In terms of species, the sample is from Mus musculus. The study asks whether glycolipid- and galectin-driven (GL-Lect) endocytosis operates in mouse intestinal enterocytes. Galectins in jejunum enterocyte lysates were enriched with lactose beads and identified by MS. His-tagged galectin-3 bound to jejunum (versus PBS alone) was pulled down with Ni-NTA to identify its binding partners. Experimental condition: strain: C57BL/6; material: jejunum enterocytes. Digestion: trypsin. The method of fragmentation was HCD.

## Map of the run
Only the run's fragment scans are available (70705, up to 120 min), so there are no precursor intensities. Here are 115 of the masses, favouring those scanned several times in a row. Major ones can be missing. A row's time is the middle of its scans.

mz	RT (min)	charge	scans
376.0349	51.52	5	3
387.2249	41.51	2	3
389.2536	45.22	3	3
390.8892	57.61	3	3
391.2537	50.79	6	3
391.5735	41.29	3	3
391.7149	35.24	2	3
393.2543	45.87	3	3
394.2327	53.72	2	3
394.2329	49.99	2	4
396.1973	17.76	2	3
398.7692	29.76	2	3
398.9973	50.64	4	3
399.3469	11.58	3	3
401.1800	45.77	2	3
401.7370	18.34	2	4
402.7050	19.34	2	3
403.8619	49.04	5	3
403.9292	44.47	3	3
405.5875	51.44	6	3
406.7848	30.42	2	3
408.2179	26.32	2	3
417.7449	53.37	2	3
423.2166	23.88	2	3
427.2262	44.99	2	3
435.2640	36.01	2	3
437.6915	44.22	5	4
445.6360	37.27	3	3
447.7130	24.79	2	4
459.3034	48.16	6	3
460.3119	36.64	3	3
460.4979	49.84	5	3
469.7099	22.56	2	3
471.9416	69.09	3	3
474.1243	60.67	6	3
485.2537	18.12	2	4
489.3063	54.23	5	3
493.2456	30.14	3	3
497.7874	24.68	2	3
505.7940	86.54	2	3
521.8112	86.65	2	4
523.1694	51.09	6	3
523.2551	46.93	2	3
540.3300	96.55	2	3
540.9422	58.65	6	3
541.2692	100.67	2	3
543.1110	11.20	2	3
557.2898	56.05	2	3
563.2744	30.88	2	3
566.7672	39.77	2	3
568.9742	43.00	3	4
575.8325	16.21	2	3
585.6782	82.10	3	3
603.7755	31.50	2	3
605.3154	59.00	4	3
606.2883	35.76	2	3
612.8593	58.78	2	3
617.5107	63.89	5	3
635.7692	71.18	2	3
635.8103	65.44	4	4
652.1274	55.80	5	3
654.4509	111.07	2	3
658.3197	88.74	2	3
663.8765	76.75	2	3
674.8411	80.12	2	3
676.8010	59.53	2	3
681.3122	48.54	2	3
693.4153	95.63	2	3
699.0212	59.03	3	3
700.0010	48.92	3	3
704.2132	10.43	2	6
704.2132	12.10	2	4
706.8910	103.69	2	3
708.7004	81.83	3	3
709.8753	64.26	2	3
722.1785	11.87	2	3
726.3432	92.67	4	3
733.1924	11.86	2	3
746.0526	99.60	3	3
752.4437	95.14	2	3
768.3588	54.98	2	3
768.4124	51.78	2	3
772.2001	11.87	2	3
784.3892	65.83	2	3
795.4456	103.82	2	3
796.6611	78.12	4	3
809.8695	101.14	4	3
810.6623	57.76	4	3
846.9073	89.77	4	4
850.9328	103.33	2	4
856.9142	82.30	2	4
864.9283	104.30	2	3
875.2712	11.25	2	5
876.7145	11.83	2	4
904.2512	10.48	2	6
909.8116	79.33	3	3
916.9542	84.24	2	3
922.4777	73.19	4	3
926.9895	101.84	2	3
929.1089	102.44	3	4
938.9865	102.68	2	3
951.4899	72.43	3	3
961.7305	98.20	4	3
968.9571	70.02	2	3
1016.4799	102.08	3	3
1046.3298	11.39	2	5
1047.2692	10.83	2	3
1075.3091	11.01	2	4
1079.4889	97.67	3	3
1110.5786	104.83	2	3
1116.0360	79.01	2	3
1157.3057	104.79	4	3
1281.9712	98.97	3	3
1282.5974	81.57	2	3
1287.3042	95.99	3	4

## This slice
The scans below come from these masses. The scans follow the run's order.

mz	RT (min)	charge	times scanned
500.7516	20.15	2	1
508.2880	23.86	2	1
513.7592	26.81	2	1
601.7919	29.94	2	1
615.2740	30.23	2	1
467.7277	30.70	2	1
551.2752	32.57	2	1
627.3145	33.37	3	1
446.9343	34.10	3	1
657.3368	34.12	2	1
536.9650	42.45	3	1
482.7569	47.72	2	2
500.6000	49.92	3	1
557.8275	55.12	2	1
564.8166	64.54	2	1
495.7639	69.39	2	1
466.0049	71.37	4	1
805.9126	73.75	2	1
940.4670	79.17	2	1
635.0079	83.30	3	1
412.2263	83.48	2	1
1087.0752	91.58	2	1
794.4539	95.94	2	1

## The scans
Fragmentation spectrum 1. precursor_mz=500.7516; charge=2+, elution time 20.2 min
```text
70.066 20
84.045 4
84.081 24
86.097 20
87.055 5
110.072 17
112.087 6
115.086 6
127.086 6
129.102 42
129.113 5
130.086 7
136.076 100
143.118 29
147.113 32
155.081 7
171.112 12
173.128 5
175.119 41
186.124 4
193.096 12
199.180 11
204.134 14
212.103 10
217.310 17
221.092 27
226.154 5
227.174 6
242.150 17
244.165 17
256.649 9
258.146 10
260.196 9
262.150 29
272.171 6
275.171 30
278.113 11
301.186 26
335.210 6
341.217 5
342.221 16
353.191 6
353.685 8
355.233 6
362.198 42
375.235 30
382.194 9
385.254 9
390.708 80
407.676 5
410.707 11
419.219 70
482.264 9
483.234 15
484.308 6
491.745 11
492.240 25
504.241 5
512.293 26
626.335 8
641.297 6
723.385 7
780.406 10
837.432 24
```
Peak assignments: 175.119 is y_1, 262.150 is y_2, 375.235 is y_3, 512.293 is y_4, 256.649 is y_4++, 626.335 is y_5, 723.385 is y_6, 362.198 is y_6++, 780.406 is y_7, 390.708 is y_7++, 837.432 is y_8, 419.219 is y_8++, 221.092 is b_2, 278.113 is b_3, 353.191 is y_6-H2O++, 353.685 is y_6-NH3++, 382.194 is y_7-NH3++, 410.707 is y_8-NH3++, 193.096 is a_2, 491.745 is precursor-H2O++, 492.240 is precursor-NH3++, 127.086 is int GP-CO, 155.081 is int GP, 212.103 is int PN, 70.066 is Imm-P, 86.097 is Imm-L/I, 87.055 is Imm-N, 110.072 is Imm-H, 112.087 is Imm-R-NH3, 129.113 is Imm-R, 136.076 is Imm-Y
Potential peptides:
1. YGGPNHISR (prob. 99%)

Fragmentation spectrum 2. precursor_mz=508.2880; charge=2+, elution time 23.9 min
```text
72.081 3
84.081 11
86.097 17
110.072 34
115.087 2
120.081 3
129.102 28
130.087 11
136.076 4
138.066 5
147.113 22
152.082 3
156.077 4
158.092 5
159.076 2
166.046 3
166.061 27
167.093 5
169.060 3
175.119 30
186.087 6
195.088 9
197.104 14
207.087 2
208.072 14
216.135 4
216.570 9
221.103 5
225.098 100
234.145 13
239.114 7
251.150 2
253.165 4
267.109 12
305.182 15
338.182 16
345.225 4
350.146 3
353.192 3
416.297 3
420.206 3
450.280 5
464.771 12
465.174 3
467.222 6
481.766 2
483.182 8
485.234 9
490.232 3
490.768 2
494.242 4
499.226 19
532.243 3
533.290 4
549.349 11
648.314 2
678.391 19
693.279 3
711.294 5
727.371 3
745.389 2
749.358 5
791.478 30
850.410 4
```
Peak assignments: 175.119 is y_1, 450.280 is y_3, 549.349 is y_4, 678.391 is y_5, 791.478 is y_6, 464.771 is y_7++, 225.098 is b_2, 338.182 is b_3, 467.222 is b_4, 158.092 is y_1-NH3, 207.087 is b_2-H2O, 197.104 is a_2, 251.150 is int HI, 72.081 is Imm-V, 84.081 is Imm-K-NH3, 86.097 is Imm-L/I, 110.072 is Imm-H, 120.081 is Imm-F
Potential peptides:
1. SHIEVFKR (prob. 99%)

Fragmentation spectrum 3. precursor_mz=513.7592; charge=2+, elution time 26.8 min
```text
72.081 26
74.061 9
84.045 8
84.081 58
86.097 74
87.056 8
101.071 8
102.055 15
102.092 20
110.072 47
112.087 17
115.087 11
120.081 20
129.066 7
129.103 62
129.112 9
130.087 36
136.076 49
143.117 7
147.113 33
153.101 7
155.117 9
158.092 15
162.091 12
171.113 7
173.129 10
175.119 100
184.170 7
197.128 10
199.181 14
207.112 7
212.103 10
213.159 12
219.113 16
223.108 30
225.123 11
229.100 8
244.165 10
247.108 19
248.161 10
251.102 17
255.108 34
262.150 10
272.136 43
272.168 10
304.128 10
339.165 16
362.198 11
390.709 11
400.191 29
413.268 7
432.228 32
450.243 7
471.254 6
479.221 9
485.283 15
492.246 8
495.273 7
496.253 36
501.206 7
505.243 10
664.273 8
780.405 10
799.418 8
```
Peak assignments: 175.119 is y_1, 262.150 is y_2, 362.198 is y_6++, 780.405 is y_7, 390.709 is y_7++, 247.108 is b_2, 304.128 is b_3, 158.092 is y_1-NH3, 495.273 is y_4-NH3, 229.100 is b_2-H2O, 162.091 is a_1, 219.113 is a_2, 505.243 is precursor-NH3++, 212.103 is int GGP, 86.097 is Imm-L/I, 87.056 is Imm-N, 110.072 is Imm-H, 112.087 is Imm-R-NH3, 129.112 is Imm-R, 136.076 is Imm-Y
Potential peptides:
1. [Delta:H(2)C(2)]-YGGPNHISR (prob. 35%)
2. another sequence or form (prob. 65%)

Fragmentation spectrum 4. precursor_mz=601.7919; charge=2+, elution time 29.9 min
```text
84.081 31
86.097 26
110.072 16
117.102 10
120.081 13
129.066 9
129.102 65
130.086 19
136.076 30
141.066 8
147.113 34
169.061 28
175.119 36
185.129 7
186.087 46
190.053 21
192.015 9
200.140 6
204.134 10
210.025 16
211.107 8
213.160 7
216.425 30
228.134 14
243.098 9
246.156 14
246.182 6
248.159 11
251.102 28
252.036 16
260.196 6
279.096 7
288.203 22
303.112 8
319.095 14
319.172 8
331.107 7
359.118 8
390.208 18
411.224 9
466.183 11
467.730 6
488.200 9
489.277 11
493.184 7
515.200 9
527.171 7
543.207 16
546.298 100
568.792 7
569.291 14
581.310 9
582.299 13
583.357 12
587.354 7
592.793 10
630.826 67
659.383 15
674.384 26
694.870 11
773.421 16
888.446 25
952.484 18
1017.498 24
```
Peak assignments: 175.119 is y_1, 390.208 is y_3, 489.277 is y_4, 546.298 is y_5, 659.383 is y_6, 773.421 is y_7, 888.446 is y_8, 1017.498 is y_9, 186.087 is b_2, 169.061 is b_2-NH3, 527.171 is b_5-NH3, 359.118 is int EDN, 86.097 is Imm-L/I
Potential peptides:
1. GQEDNIGVNTR (prob. 99%)

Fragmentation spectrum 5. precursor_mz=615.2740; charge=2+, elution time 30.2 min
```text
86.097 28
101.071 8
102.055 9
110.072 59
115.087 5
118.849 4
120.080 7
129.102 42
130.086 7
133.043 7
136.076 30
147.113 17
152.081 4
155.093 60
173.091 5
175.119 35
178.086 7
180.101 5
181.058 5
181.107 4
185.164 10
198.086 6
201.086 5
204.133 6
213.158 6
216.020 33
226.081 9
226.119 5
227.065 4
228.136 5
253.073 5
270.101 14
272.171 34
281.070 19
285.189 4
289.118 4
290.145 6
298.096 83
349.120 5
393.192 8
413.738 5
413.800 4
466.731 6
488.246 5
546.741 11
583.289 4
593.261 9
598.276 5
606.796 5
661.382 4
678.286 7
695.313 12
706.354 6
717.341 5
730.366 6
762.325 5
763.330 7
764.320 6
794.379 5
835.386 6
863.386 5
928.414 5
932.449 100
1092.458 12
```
Peak assignments: 175.119 is y_1, 393.192 is y_3, 593.261 is y_5, 706.354 is y_6, 835.386 is y_7, 932.449 is y_8, 466.731 is y_8++, 546.741 is y_9++, 298.096 is b_2, 270.101 is a_2, 173.091 is int AE-CO, 201.086 is int AE, 86.097 is Imm-L/I, 102.055 is Imm-E, 110.072 is Imm-H, 133.043 is Imm-C(cam)
Potential peptides:
1. HC[Carbamidomethyl]PELAEMSR (prob. 99%)

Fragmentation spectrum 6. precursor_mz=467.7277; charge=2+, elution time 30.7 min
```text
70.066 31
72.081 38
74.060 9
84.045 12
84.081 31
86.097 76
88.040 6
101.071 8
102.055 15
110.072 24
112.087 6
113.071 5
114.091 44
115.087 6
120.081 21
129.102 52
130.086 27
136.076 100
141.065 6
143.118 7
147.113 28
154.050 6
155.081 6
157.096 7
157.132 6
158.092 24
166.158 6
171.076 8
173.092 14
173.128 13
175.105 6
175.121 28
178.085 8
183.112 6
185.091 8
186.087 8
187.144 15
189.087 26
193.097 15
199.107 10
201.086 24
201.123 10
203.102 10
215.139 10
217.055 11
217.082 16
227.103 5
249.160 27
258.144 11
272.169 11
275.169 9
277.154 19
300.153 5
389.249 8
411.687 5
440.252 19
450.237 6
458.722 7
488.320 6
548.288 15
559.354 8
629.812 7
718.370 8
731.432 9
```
Peak assignments: 175.121 is y_1, 389.249 is y_3, 488.320 is y_4, 718.370 is y_6, 217.082 is b_2, 158.092 is y_1-NH3, 189.087 is a_2, 458.722 is precursor-H2O++, 72.081 is Imm-V, 74.060 is Imm-T, 84.045 is Imm-E-H2O, 86.097 is Imm-L/I, 88.040 is Imm-D, 102.055 is Imm-E, 112.087 is Imm-R-NH3
Potential peptides:
1. SEDDVTLR (prob. 70%)
2. another sequence or form (prob. 30%)

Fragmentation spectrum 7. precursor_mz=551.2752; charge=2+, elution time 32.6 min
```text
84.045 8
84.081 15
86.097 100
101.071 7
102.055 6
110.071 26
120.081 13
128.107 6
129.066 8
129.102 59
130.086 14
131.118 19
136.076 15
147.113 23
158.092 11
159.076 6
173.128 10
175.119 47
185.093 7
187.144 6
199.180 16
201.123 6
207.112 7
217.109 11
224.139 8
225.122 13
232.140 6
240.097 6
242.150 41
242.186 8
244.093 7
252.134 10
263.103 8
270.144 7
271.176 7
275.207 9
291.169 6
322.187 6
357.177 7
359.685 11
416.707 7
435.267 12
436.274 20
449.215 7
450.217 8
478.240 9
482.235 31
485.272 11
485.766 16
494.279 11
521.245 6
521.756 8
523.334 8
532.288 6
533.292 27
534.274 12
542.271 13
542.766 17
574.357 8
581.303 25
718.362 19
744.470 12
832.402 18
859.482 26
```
Peak assignments: 175.119 is y_1, 232.140 is y_2, 482.235 is y_4, 581.303 is y_5, 718.362 is y_6, 359.685 is y_6++, 832.402 is y_7, 416.707 is y_7++, 270.144 is b_2, 521.245 is b_4, 158.092 is y_1-NH3, 252.134 is b_2-H2O, 129.066 is a_1, 242.150 is a_2, 542.271 is precursor-H2O++, 542.766 is precursor-NH3++, 86.097 is Imm-L/I, 110.071 is Imm-H, 136.076 is Imm-Y
Potential peptides:
1. [Acetyl]-NLNHVSYGR (prob. 85%)
2. another sequence or form (prob. 15%)

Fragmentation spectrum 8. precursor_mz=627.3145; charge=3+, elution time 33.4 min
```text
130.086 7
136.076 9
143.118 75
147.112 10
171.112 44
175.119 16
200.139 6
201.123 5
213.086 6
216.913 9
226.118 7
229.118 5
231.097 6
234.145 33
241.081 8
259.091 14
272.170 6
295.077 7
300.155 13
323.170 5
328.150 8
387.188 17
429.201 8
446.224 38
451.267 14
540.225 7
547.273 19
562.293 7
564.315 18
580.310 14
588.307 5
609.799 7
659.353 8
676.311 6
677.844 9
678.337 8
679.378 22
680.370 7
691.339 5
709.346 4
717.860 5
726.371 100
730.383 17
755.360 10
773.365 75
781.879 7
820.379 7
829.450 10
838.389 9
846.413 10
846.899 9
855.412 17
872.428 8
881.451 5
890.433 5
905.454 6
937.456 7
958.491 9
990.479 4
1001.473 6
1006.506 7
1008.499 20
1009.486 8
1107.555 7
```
Peak assignments: 147.112 is y_1, 234.145 is y_2, 446.224 is y_4, 547.273 is y_5, 676.311 is y_6, 773.365 is y_7, 387.188 is y_7++, 872.428 is y_8, 1001.473 is y_9, 677.844 is y_12++, 726.371 is y_13++, 855.412 is y_15++, 171.112 is b_2, 300.155 is b_3, 429.201 is b_4, 1008.499 is b_9, 1107.555 is b_10, 717.860 is b_13++, 130.086 is y_1-NH3, 755.360 is y_7-H2O, 781.879 is y_14-H2O++, 846.413 is y_15-H2O++, 846.899 is y_15-NH3++, 990.479 is b_9-H2O, 709.346 is b_13-NH3++, 143.118 is a_2, 201.123 is int VE-CO, 213.086 is int PD, 226.118 is int PQ, 229.118 is int VE, 231.097 is int ET, 241.081 is int EE-H2O, 259.091 is int EE, 323.170 is int PPQ, 328.150 is int PET, 451.267 is int PPQK, 540.225 is int PETPD, 580.310 is int PPQKE, 679.378 is int PPQKEV
Potential peptides:
1. AVEEPPQKEVPETPDSK (prob. 99%)

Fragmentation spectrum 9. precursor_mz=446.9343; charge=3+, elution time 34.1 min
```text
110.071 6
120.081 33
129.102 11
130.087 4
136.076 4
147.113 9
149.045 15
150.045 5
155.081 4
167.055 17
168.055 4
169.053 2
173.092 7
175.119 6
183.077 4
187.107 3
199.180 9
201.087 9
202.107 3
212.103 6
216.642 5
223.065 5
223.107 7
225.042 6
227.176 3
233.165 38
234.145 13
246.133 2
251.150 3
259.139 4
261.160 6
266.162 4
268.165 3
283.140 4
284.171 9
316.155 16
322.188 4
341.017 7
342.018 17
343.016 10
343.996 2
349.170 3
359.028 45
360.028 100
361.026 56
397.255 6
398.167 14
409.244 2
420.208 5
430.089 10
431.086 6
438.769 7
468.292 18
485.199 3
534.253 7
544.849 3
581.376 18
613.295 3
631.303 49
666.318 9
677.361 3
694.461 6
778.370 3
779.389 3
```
Peak assignments: 147.113 is y_1, 544.849 is y_9++, 398.167 is b_3, 129.102 is y_1-H2O, 130.087 is y_1-NH3, 223.107 is a_2, 120.081 is Imm-F, 136.076 is Imm-Y
Potential peptides:
1. SYFKQGLVIRK (prob. 90%)
Looks chimeric with: LFPNADSK (2+), giving 234.145 is y_2, 261.160 is b_2, 349.170 is y_3, 420.208 is y_4, 534.253 is y_5, 631.303 is y_6, 778.370 is y_7

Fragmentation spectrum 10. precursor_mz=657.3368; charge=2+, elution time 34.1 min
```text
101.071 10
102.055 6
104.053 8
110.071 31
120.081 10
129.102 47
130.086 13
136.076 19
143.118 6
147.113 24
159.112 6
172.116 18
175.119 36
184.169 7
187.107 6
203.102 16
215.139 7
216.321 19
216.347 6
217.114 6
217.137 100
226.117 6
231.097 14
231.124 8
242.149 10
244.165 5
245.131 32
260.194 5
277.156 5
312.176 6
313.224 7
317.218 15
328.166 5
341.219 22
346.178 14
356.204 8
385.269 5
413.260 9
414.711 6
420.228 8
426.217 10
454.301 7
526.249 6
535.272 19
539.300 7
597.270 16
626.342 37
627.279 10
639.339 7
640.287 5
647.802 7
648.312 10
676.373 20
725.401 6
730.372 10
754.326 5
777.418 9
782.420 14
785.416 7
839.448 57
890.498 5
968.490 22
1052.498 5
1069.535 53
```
Peak assignments: 175.119 is y_1, 312.176 is y_2, 426.217 is y_3, 539.300 is y_4, 626.342 is y_5, 725.401 is y_6, 782.420 is y_7, 839.448 is y_8, 420.228 is y_8++, 968.490 is y_9, 1069.535 is y_10, 535.272 is y_10++, 245.131 is b_2, 346.178 is b_3, 1052.498 is y_10-NH3, 328.166 is b_3-H2O, 217.137 is a_2, 159.112 is int VS-CO, 187.107 is int VS, 203.102 is int TE-CO, 215.139 is int IT, 231.097 is int TE, 102.055 is Imm-E, 104.053 is Imm-M, 110.071 is Imm-H
Potential peptides:
1. MITEGGVSINHR (prob. 99%)

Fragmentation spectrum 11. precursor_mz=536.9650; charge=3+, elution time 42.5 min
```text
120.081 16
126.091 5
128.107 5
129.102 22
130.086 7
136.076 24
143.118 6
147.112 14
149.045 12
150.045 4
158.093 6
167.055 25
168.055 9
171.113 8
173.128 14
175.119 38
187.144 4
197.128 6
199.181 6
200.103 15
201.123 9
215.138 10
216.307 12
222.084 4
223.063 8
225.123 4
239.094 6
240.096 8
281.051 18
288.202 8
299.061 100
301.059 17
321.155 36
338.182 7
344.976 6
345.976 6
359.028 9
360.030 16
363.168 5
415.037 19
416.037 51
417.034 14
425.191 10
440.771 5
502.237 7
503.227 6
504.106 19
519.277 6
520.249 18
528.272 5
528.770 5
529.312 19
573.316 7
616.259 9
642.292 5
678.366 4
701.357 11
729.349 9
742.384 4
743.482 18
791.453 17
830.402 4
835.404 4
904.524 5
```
Peak assignments: 175.119 is y_1, 288.202 is y_2, 743.482 is y_7, 440.771 is y_8++, 616.259 is b_5, 729.349 is b_6, 158.093 is y_1-NH3, 425.191 is b_7-NH3++, 701.357 is a_6
Potential peptides:
1. RDTENIHGATLLLR (prob. 90%)

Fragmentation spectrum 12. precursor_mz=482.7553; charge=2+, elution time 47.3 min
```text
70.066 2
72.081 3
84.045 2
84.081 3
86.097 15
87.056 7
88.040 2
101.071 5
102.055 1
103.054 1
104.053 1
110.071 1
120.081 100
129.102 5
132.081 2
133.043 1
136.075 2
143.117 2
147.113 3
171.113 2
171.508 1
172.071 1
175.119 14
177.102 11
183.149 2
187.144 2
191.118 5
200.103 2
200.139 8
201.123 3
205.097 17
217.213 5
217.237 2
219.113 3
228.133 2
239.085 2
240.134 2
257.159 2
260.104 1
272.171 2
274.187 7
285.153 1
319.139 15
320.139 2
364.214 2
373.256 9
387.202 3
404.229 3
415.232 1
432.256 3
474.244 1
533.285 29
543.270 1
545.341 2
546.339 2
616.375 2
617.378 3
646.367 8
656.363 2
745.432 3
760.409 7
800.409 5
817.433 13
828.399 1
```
Peak assignments: 175.119 is y_1, 274.187 is y_2, 373.256 is y_3, 533.285 is y_4, 646.367 is y_5, 760.409 is y_6, 817.433 is y_7, 205.097 is b_2, 319.139 is b_3, 257.159 is y_2-NH3, 800.409 is y_7-NH3, 177.102 is a_2, 474.244 is precursor-NH3++, 172.071 is int GN, 200.139 is int NI-CO, 228.133 is int NI, 260.104 is int C[Carbamidomethyl]V, 285.153 is int GNI, 72.081 is Imm-V, 86.097 is Imm-L/I, 87.056 is Imm-N, 120.081 is Imm-F, 133.043 is Imm-C(cam)
Potential peptides:
1. FGNIC[Carbamidomethyl]VVR (prob. 99%)

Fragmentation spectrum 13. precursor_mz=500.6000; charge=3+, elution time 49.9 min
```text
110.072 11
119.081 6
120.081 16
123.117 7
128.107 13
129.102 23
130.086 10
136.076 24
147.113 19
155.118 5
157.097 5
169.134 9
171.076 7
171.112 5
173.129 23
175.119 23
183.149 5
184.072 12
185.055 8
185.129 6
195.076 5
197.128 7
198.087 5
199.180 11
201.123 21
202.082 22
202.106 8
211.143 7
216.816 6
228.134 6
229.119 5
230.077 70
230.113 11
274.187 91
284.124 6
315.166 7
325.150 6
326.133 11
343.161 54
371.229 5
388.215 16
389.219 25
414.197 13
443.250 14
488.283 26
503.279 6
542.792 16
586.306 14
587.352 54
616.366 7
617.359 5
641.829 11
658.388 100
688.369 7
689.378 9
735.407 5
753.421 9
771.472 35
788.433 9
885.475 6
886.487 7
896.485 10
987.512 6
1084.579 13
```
Peak assignments: 147.113 is y_1, 503.279 is y_4, 616.366 is y_5, 753.421 is y_6, 1084.579 is y_9, 542.792 is y_9++, 586.306 is y_10++, 201.123 is b_2, 129.102 is y_1-H2O, 130.086 is y_1-NH3, 371.229 is y_3-NH3, 735.407 is y_6-H2O, 641.829 is y_11-NH3++, 173.129 is a_2, 110.072 is Imm-H, 120.081 is Imm-F
Potential peptides:
1. VTQSPSFHLDQLK (prob. 99%)

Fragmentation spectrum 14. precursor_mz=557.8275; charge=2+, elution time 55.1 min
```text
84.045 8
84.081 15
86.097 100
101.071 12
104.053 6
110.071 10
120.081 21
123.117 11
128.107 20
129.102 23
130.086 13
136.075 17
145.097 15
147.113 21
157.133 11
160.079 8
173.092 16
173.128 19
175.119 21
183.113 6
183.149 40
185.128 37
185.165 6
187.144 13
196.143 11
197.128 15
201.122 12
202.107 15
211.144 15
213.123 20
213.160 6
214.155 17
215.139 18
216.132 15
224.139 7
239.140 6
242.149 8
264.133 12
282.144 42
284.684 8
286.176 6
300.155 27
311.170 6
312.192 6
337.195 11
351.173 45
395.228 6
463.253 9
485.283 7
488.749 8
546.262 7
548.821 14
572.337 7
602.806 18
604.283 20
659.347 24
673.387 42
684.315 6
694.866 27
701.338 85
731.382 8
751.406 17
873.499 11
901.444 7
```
Peak assignments: 147.113 is y_1, 463.253 is y_4, 673.387 is y_6, 337.195 is y_6++, 873.499 is y_8, 242.149 is b_2, 129.102 is y_1-H2O, 130.086 is y_1-NH3, 216.132 is y_2-H2O, 485.283 is y_9-NH3++, 224.139 is b_2-H2O, 311.170 is b_3-H2O, 101.071 is a_1, 214.155 is a_2, 548.821 is precursor-H2O++, 312.192 is int PLT, 84.045 is Imm-Q-NH3, 84.081 is Imm-K-NH3, 86.097 is Imm-L/I
Potential peptides:
1. QLSLPLTQSK (prob. 90%)

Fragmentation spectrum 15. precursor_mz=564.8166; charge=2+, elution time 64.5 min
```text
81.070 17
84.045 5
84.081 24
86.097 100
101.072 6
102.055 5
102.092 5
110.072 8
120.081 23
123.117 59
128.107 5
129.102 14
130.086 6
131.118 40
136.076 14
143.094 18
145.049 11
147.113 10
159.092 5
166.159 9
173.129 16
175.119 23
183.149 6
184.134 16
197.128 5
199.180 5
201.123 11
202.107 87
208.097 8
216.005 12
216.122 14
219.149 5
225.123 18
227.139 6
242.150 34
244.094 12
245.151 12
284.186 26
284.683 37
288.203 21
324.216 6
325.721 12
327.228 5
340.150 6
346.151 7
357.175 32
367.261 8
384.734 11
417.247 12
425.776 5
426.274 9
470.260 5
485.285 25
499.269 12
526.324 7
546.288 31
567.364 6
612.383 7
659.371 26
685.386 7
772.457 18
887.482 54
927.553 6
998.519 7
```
Peak assignments: 175.119 is y_1, 288.203 is y_2, 417.247 is y_3, 546.288 is y_4, 659.371 is y_5, 772.457 is y_6, 887.482 is y_7, 242.150 is b_2, 357.175 is b_3, 470.260 is b_4, 998.519 is y_8-NH3, 499.269 is y_8-H2O++, 225.123 is b_2-NH3, 340.150 is b_3-NH3, 84.045 is Imm-E-H2O, 86.097 is Imm-L/I, 101.072 is Imm-Q, 102.055 is Imm-E
Potential peptides:
1. LQDLIEEIR (prob. 99%)

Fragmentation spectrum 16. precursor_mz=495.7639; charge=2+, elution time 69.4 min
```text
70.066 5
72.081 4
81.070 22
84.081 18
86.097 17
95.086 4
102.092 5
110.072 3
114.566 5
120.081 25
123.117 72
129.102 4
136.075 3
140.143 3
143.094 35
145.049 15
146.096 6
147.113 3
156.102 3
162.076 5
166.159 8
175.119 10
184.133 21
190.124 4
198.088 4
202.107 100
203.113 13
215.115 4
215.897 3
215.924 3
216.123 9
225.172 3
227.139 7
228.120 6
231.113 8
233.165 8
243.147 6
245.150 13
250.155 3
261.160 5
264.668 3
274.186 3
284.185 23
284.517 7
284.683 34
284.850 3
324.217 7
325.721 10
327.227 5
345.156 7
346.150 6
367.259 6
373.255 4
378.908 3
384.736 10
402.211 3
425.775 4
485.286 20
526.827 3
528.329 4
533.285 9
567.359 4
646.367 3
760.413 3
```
Peak assignments: 175.119 is y_1, 274.186 is y_2, 373.255 is y_3, 533.285 is y_4, 646.367 is y_5, 760.413 is y_6, 231.113 is b_2, 345.156 is b_3, 146.096 is a_1, 72.081 is Imm-V, 86.097 is Imm-L/I, 120.081 is Imm-F
Potential peptides:
1. [Delta:H(2)C(2)]-FGNIC[Carbamidomethyl]VVR (prob. 35%)
2. another sequence or form (prob. 65%)

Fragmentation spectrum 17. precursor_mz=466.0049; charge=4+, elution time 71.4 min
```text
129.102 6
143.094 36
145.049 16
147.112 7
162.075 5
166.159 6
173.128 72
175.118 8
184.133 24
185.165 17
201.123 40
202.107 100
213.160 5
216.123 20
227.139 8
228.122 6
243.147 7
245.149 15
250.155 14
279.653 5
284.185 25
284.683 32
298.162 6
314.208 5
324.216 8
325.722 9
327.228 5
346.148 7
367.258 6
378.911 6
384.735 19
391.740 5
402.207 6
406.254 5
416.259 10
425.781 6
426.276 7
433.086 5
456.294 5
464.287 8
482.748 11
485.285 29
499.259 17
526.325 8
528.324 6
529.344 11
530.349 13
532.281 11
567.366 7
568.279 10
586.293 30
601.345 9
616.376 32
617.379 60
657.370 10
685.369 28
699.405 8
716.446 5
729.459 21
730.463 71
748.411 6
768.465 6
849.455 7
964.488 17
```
Peak assignments: 147.112 is y_1, 464.287 is y_4, 601.345 is y_5, 201.123 is y_5+++, 748.411 is y_6, 849.455 is y_7, 964.488 is y_8, 482.748 is y_8++, 532.281 is y_9++, 499.259 is b_4, 586.293 is b_5, 685.369 is b_6, 129.102 is y_1-H2O, 568.279 is b_5-H2O, 657.370 is a_6
Potential peptides:
1. LRNDSVIVDTFHGLFK (prob. 99%)

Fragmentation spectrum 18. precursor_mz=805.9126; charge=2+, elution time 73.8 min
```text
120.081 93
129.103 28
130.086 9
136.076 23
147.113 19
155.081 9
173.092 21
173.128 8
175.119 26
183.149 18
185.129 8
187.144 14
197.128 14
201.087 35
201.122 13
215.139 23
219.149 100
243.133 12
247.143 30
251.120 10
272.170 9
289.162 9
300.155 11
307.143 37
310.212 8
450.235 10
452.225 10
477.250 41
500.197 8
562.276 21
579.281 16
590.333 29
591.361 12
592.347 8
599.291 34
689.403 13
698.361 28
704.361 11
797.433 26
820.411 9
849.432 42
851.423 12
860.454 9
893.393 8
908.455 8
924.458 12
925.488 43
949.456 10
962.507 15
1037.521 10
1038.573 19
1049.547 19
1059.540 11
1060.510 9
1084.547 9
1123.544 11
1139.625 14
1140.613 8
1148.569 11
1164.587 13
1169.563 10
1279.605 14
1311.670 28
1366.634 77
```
Peak assignments: 175.119 is y_1, 289.162 is y_2, 452.225 is y_3, 599.291 is y_4, 698.361 is y_5, 797.433 is y_6, 925.488 is y_7, 1038.573 is y_8, 1139.625 is y_9, 1311.670 is y_11, 201.087 is b_2, 300.155 is b_3, 908.455 is y_7-NH3, 173.092 is a_2, 120.081 is Imm-F, 136.076 is Imm-Y
Potential peptides:
1. AEVGDTIQVVFYNR (prob. 99%)

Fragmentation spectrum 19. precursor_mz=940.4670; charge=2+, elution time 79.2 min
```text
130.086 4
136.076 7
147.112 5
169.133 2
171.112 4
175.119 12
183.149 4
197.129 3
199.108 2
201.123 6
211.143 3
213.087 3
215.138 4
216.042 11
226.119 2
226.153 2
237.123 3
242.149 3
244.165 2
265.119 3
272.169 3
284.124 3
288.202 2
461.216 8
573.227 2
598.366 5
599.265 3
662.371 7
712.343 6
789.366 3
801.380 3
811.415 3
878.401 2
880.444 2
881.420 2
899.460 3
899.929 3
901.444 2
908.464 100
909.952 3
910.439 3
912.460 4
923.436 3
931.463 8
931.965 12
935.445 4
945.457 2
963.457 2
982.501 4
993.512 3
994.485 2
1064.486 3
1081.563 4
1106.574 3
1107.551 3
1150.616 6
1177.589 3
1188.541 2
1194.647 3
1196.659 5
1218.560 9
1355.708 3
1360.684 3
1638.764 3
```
Peak assignments: no assignments
Potential peptides: not identified

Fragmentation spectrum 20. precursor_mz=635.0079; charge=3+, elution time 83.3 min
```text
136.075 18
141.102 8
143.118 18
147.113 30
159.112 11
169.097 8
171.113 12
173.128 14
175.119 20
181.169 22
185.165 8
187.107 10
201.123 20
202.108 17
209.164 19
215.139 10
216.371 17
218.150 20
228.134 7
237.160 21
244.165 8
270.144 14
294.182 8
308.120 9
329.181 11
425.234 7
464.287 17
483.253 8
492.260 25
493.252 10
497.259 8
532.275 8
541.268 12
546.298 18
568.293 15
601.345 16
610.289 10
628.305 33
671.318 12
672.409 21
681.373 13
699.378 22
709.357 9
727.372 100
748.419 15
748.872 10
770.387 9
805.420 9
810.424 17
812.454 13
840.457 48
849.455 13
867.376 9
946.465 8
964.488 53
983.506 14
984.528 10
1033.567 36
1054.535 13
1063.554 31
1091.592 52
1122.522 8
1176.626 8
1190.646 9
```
Relative to scan 17, the neutral mass is about 42.01 Da heavier. The peaks in common include that scan's y_1, y_4, y_5, y_6, y_7, y_8 and y_9++. Moved by the same mass: that scan's b_4 to 541.268, b_5 to 628.305, b_6 to 727.372.
Peak assignments: 147.113 is y_1, 294.182 is y_2, 464.287 is y_4, 601.345 is y_5, 748.419 is y_6, 849.455 is y_7, 425.234 is y_7++, 964.488 is y_8, 1063.554 is y_9, 532.275 is y_9++, 1176.626 is y_10, 541.268 is b_4, 628.305 is b_5, 727.372 is b_6, 840.457 is b_7, 748.872 is b_13++, 805.420 is b_14++, 946.465 is y_8-H2O, 610.289 is b_5-H2O, 709.357 is b_6-H2O, 699.378 is a_6, 143.118 is int GL-CO, 159.112 is int SV-CO, 169.097 is int SV-H2O, 171.113 is int GL, 187.107 is int SV
Potential peptides:
1. [Acetyl]-LRNDSVIVDTFHGLFK (prob. 80%)
2. another sequence or form (prob. 20%)

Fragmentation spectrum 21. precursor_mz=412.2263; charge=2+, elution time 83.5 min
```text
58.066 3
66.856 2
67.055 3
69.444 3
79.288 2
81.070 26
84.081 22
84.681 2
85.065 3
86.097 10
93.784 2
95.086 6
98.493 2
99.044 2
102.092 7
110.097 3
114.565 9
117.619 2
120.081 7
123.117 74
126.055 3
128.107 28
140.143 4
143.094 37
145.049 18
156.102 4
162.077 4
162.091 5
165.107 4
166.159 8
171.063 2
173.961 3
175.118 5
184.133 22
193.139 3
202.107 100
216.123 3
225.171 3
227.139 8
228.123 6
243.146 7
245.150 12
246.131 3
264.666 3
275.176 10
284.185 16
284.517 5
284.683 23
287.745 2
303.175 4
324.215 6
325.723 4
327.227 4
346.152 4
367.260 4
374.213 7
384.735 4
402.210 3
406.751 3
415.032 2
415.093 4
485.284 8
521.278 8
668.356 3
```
Peak assignments: 175.118 is y_1, 374.213 is y_4, 668.356 is y_6, 156.102 is b_1, 303.175 is b_2, 521.278 is b_4, 128.107 is a_1, 275.176 is a_2, 86.097 is Imm-L/I, 120.081 is Imm-F
Potential peptides:
1. [Acetyl]-LFFAGAR (prob. 40%)
2. another sequence or form (prob. 60%)

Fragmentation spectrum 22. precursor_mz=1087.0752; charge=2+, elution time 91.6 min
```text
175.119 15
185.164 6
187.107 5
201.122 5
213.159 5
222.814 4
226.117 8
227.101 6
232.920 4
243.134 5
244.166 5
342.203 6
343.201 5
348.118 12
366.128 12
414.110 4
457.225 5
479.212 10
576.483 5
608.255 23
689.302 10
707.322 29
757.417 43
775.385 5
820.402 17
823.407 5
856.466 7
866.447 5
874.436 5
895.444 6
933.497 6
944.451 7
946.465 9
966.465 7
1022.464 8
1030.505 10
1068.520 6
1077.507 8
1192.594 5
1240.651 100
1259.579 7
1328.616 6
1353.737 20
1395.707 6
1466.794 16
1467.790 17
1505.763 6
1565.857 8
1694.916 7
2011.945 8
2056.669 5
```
Peak assignments: 757.417 is y_6, 1030.505 is y_9, 1240.651 is y_11, 1353.737 is y_12, 1466.794 is y_13, 1694.916 is y_15, 366.128 is b_3, 479.212 is b_4, 608.255 is b_5, 707.322 is b_6, 820.402 is b_7, 933.497 is b_8, 348.118 is b_3-H2O, 689.302 is b_6-H2O, 185.164 is int VL-CO, 213.159 is int VL, 227.101 is int PE, 243.134 is int IE, 342.203 is int IEV, 1467.790 is y_13 isotope
Potential peptides:
1. DSYIEVLLPLGTDPELRDK (prob. 90%)

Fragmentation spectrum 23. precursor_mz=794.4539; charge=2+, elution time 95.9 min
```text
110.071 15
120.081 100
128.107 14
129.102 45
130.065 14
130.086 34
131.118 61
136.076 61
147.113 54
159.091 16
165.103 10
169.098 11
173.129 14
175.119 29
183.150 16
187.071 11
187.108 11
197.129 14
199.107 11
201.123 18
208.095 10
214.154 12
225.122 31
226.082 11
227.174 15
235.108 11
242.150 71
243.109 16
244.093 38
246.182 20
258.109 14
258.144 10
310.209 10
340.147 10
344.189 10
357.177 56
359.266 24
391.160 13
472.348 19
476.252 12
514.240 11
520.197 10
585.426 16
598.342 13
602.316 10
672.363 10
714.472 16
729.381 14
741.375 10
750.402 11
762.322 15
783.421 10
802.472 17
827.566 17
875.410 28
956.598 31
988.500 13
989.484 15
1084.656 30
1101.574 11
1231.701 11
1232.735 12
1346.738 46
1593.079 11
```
Peak assignments: 147.113 is y_1, 246.182 is y_2, 359.266 is y_3, 472.348 is y_4, 585.426 is y_5, 714.472 is y_6, 827.566 is y_7, 956.598 is y_8, 1084.656 is y_9, 1346.738 is y_11, 242.150 is b_2, 357.177 is b_3, 129.102 is y_1-H2O, 130.086 is y_1-NH3, 225.122 is b_2-NH3, 340.147 is b_3-NH3, 214.154 is a_2, 227.174 is int LL, 244.093 is int QD, 258.109 is int QE, 391.160 is int QDF, 120.081 is Imm-F
Potential peptides:
1. LQDFQEIELLLVK (prob. 99%)

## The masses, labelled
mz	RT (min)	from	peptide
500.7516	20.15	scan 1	YGGPNHISR
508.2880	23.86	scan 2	SHIEVFKR
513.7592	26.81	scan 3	[Delta:H(2)C(2)]-YGGPNHISR (only a guess)
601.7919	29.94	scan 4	GQEDNIGVNTR
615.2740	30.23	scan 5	HC[Carbamidomethyl]PELAEMSR
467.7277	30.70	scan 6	SEDDVTLR (uncertain)
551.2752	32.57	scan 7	[Acetyl]-NLNHVSYGR
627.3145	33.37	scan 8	AVEEPPQKEVPETPDSK
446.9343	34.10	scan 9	SYFKQGLVIRK
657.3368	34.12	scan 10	MITEGGVSINHR
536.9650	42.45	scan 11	RDTENIHGATLLLR
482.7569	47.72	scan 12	FGNIC[Carbamidomethyl]VVR
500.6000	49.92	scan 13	VTQSPSFHLDQLK
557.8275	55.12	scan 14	QLSLPLTQSK
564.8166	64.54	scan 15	LQDLIEEIR
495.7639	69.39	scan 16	[Delta:H(2)C(2)]-FGNIC[Carbamidomethyl]VVR (only a guess)
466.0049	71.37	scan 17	LRNDSVIVDTFHGLFK
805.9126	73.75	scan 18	AEVGDTIQVVFYNR
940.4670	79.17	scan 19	unknown
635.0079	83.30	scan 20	[Acetyl]-LRNDSVIVDTFHGLFK (uncertain)
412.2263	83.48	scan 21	[Acetyl]-LFFAGAR (only a guess)
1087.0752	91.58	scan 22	DSYIEVLLPLGTDPELRDK
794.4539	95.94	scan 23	LQDFQEIELLLVK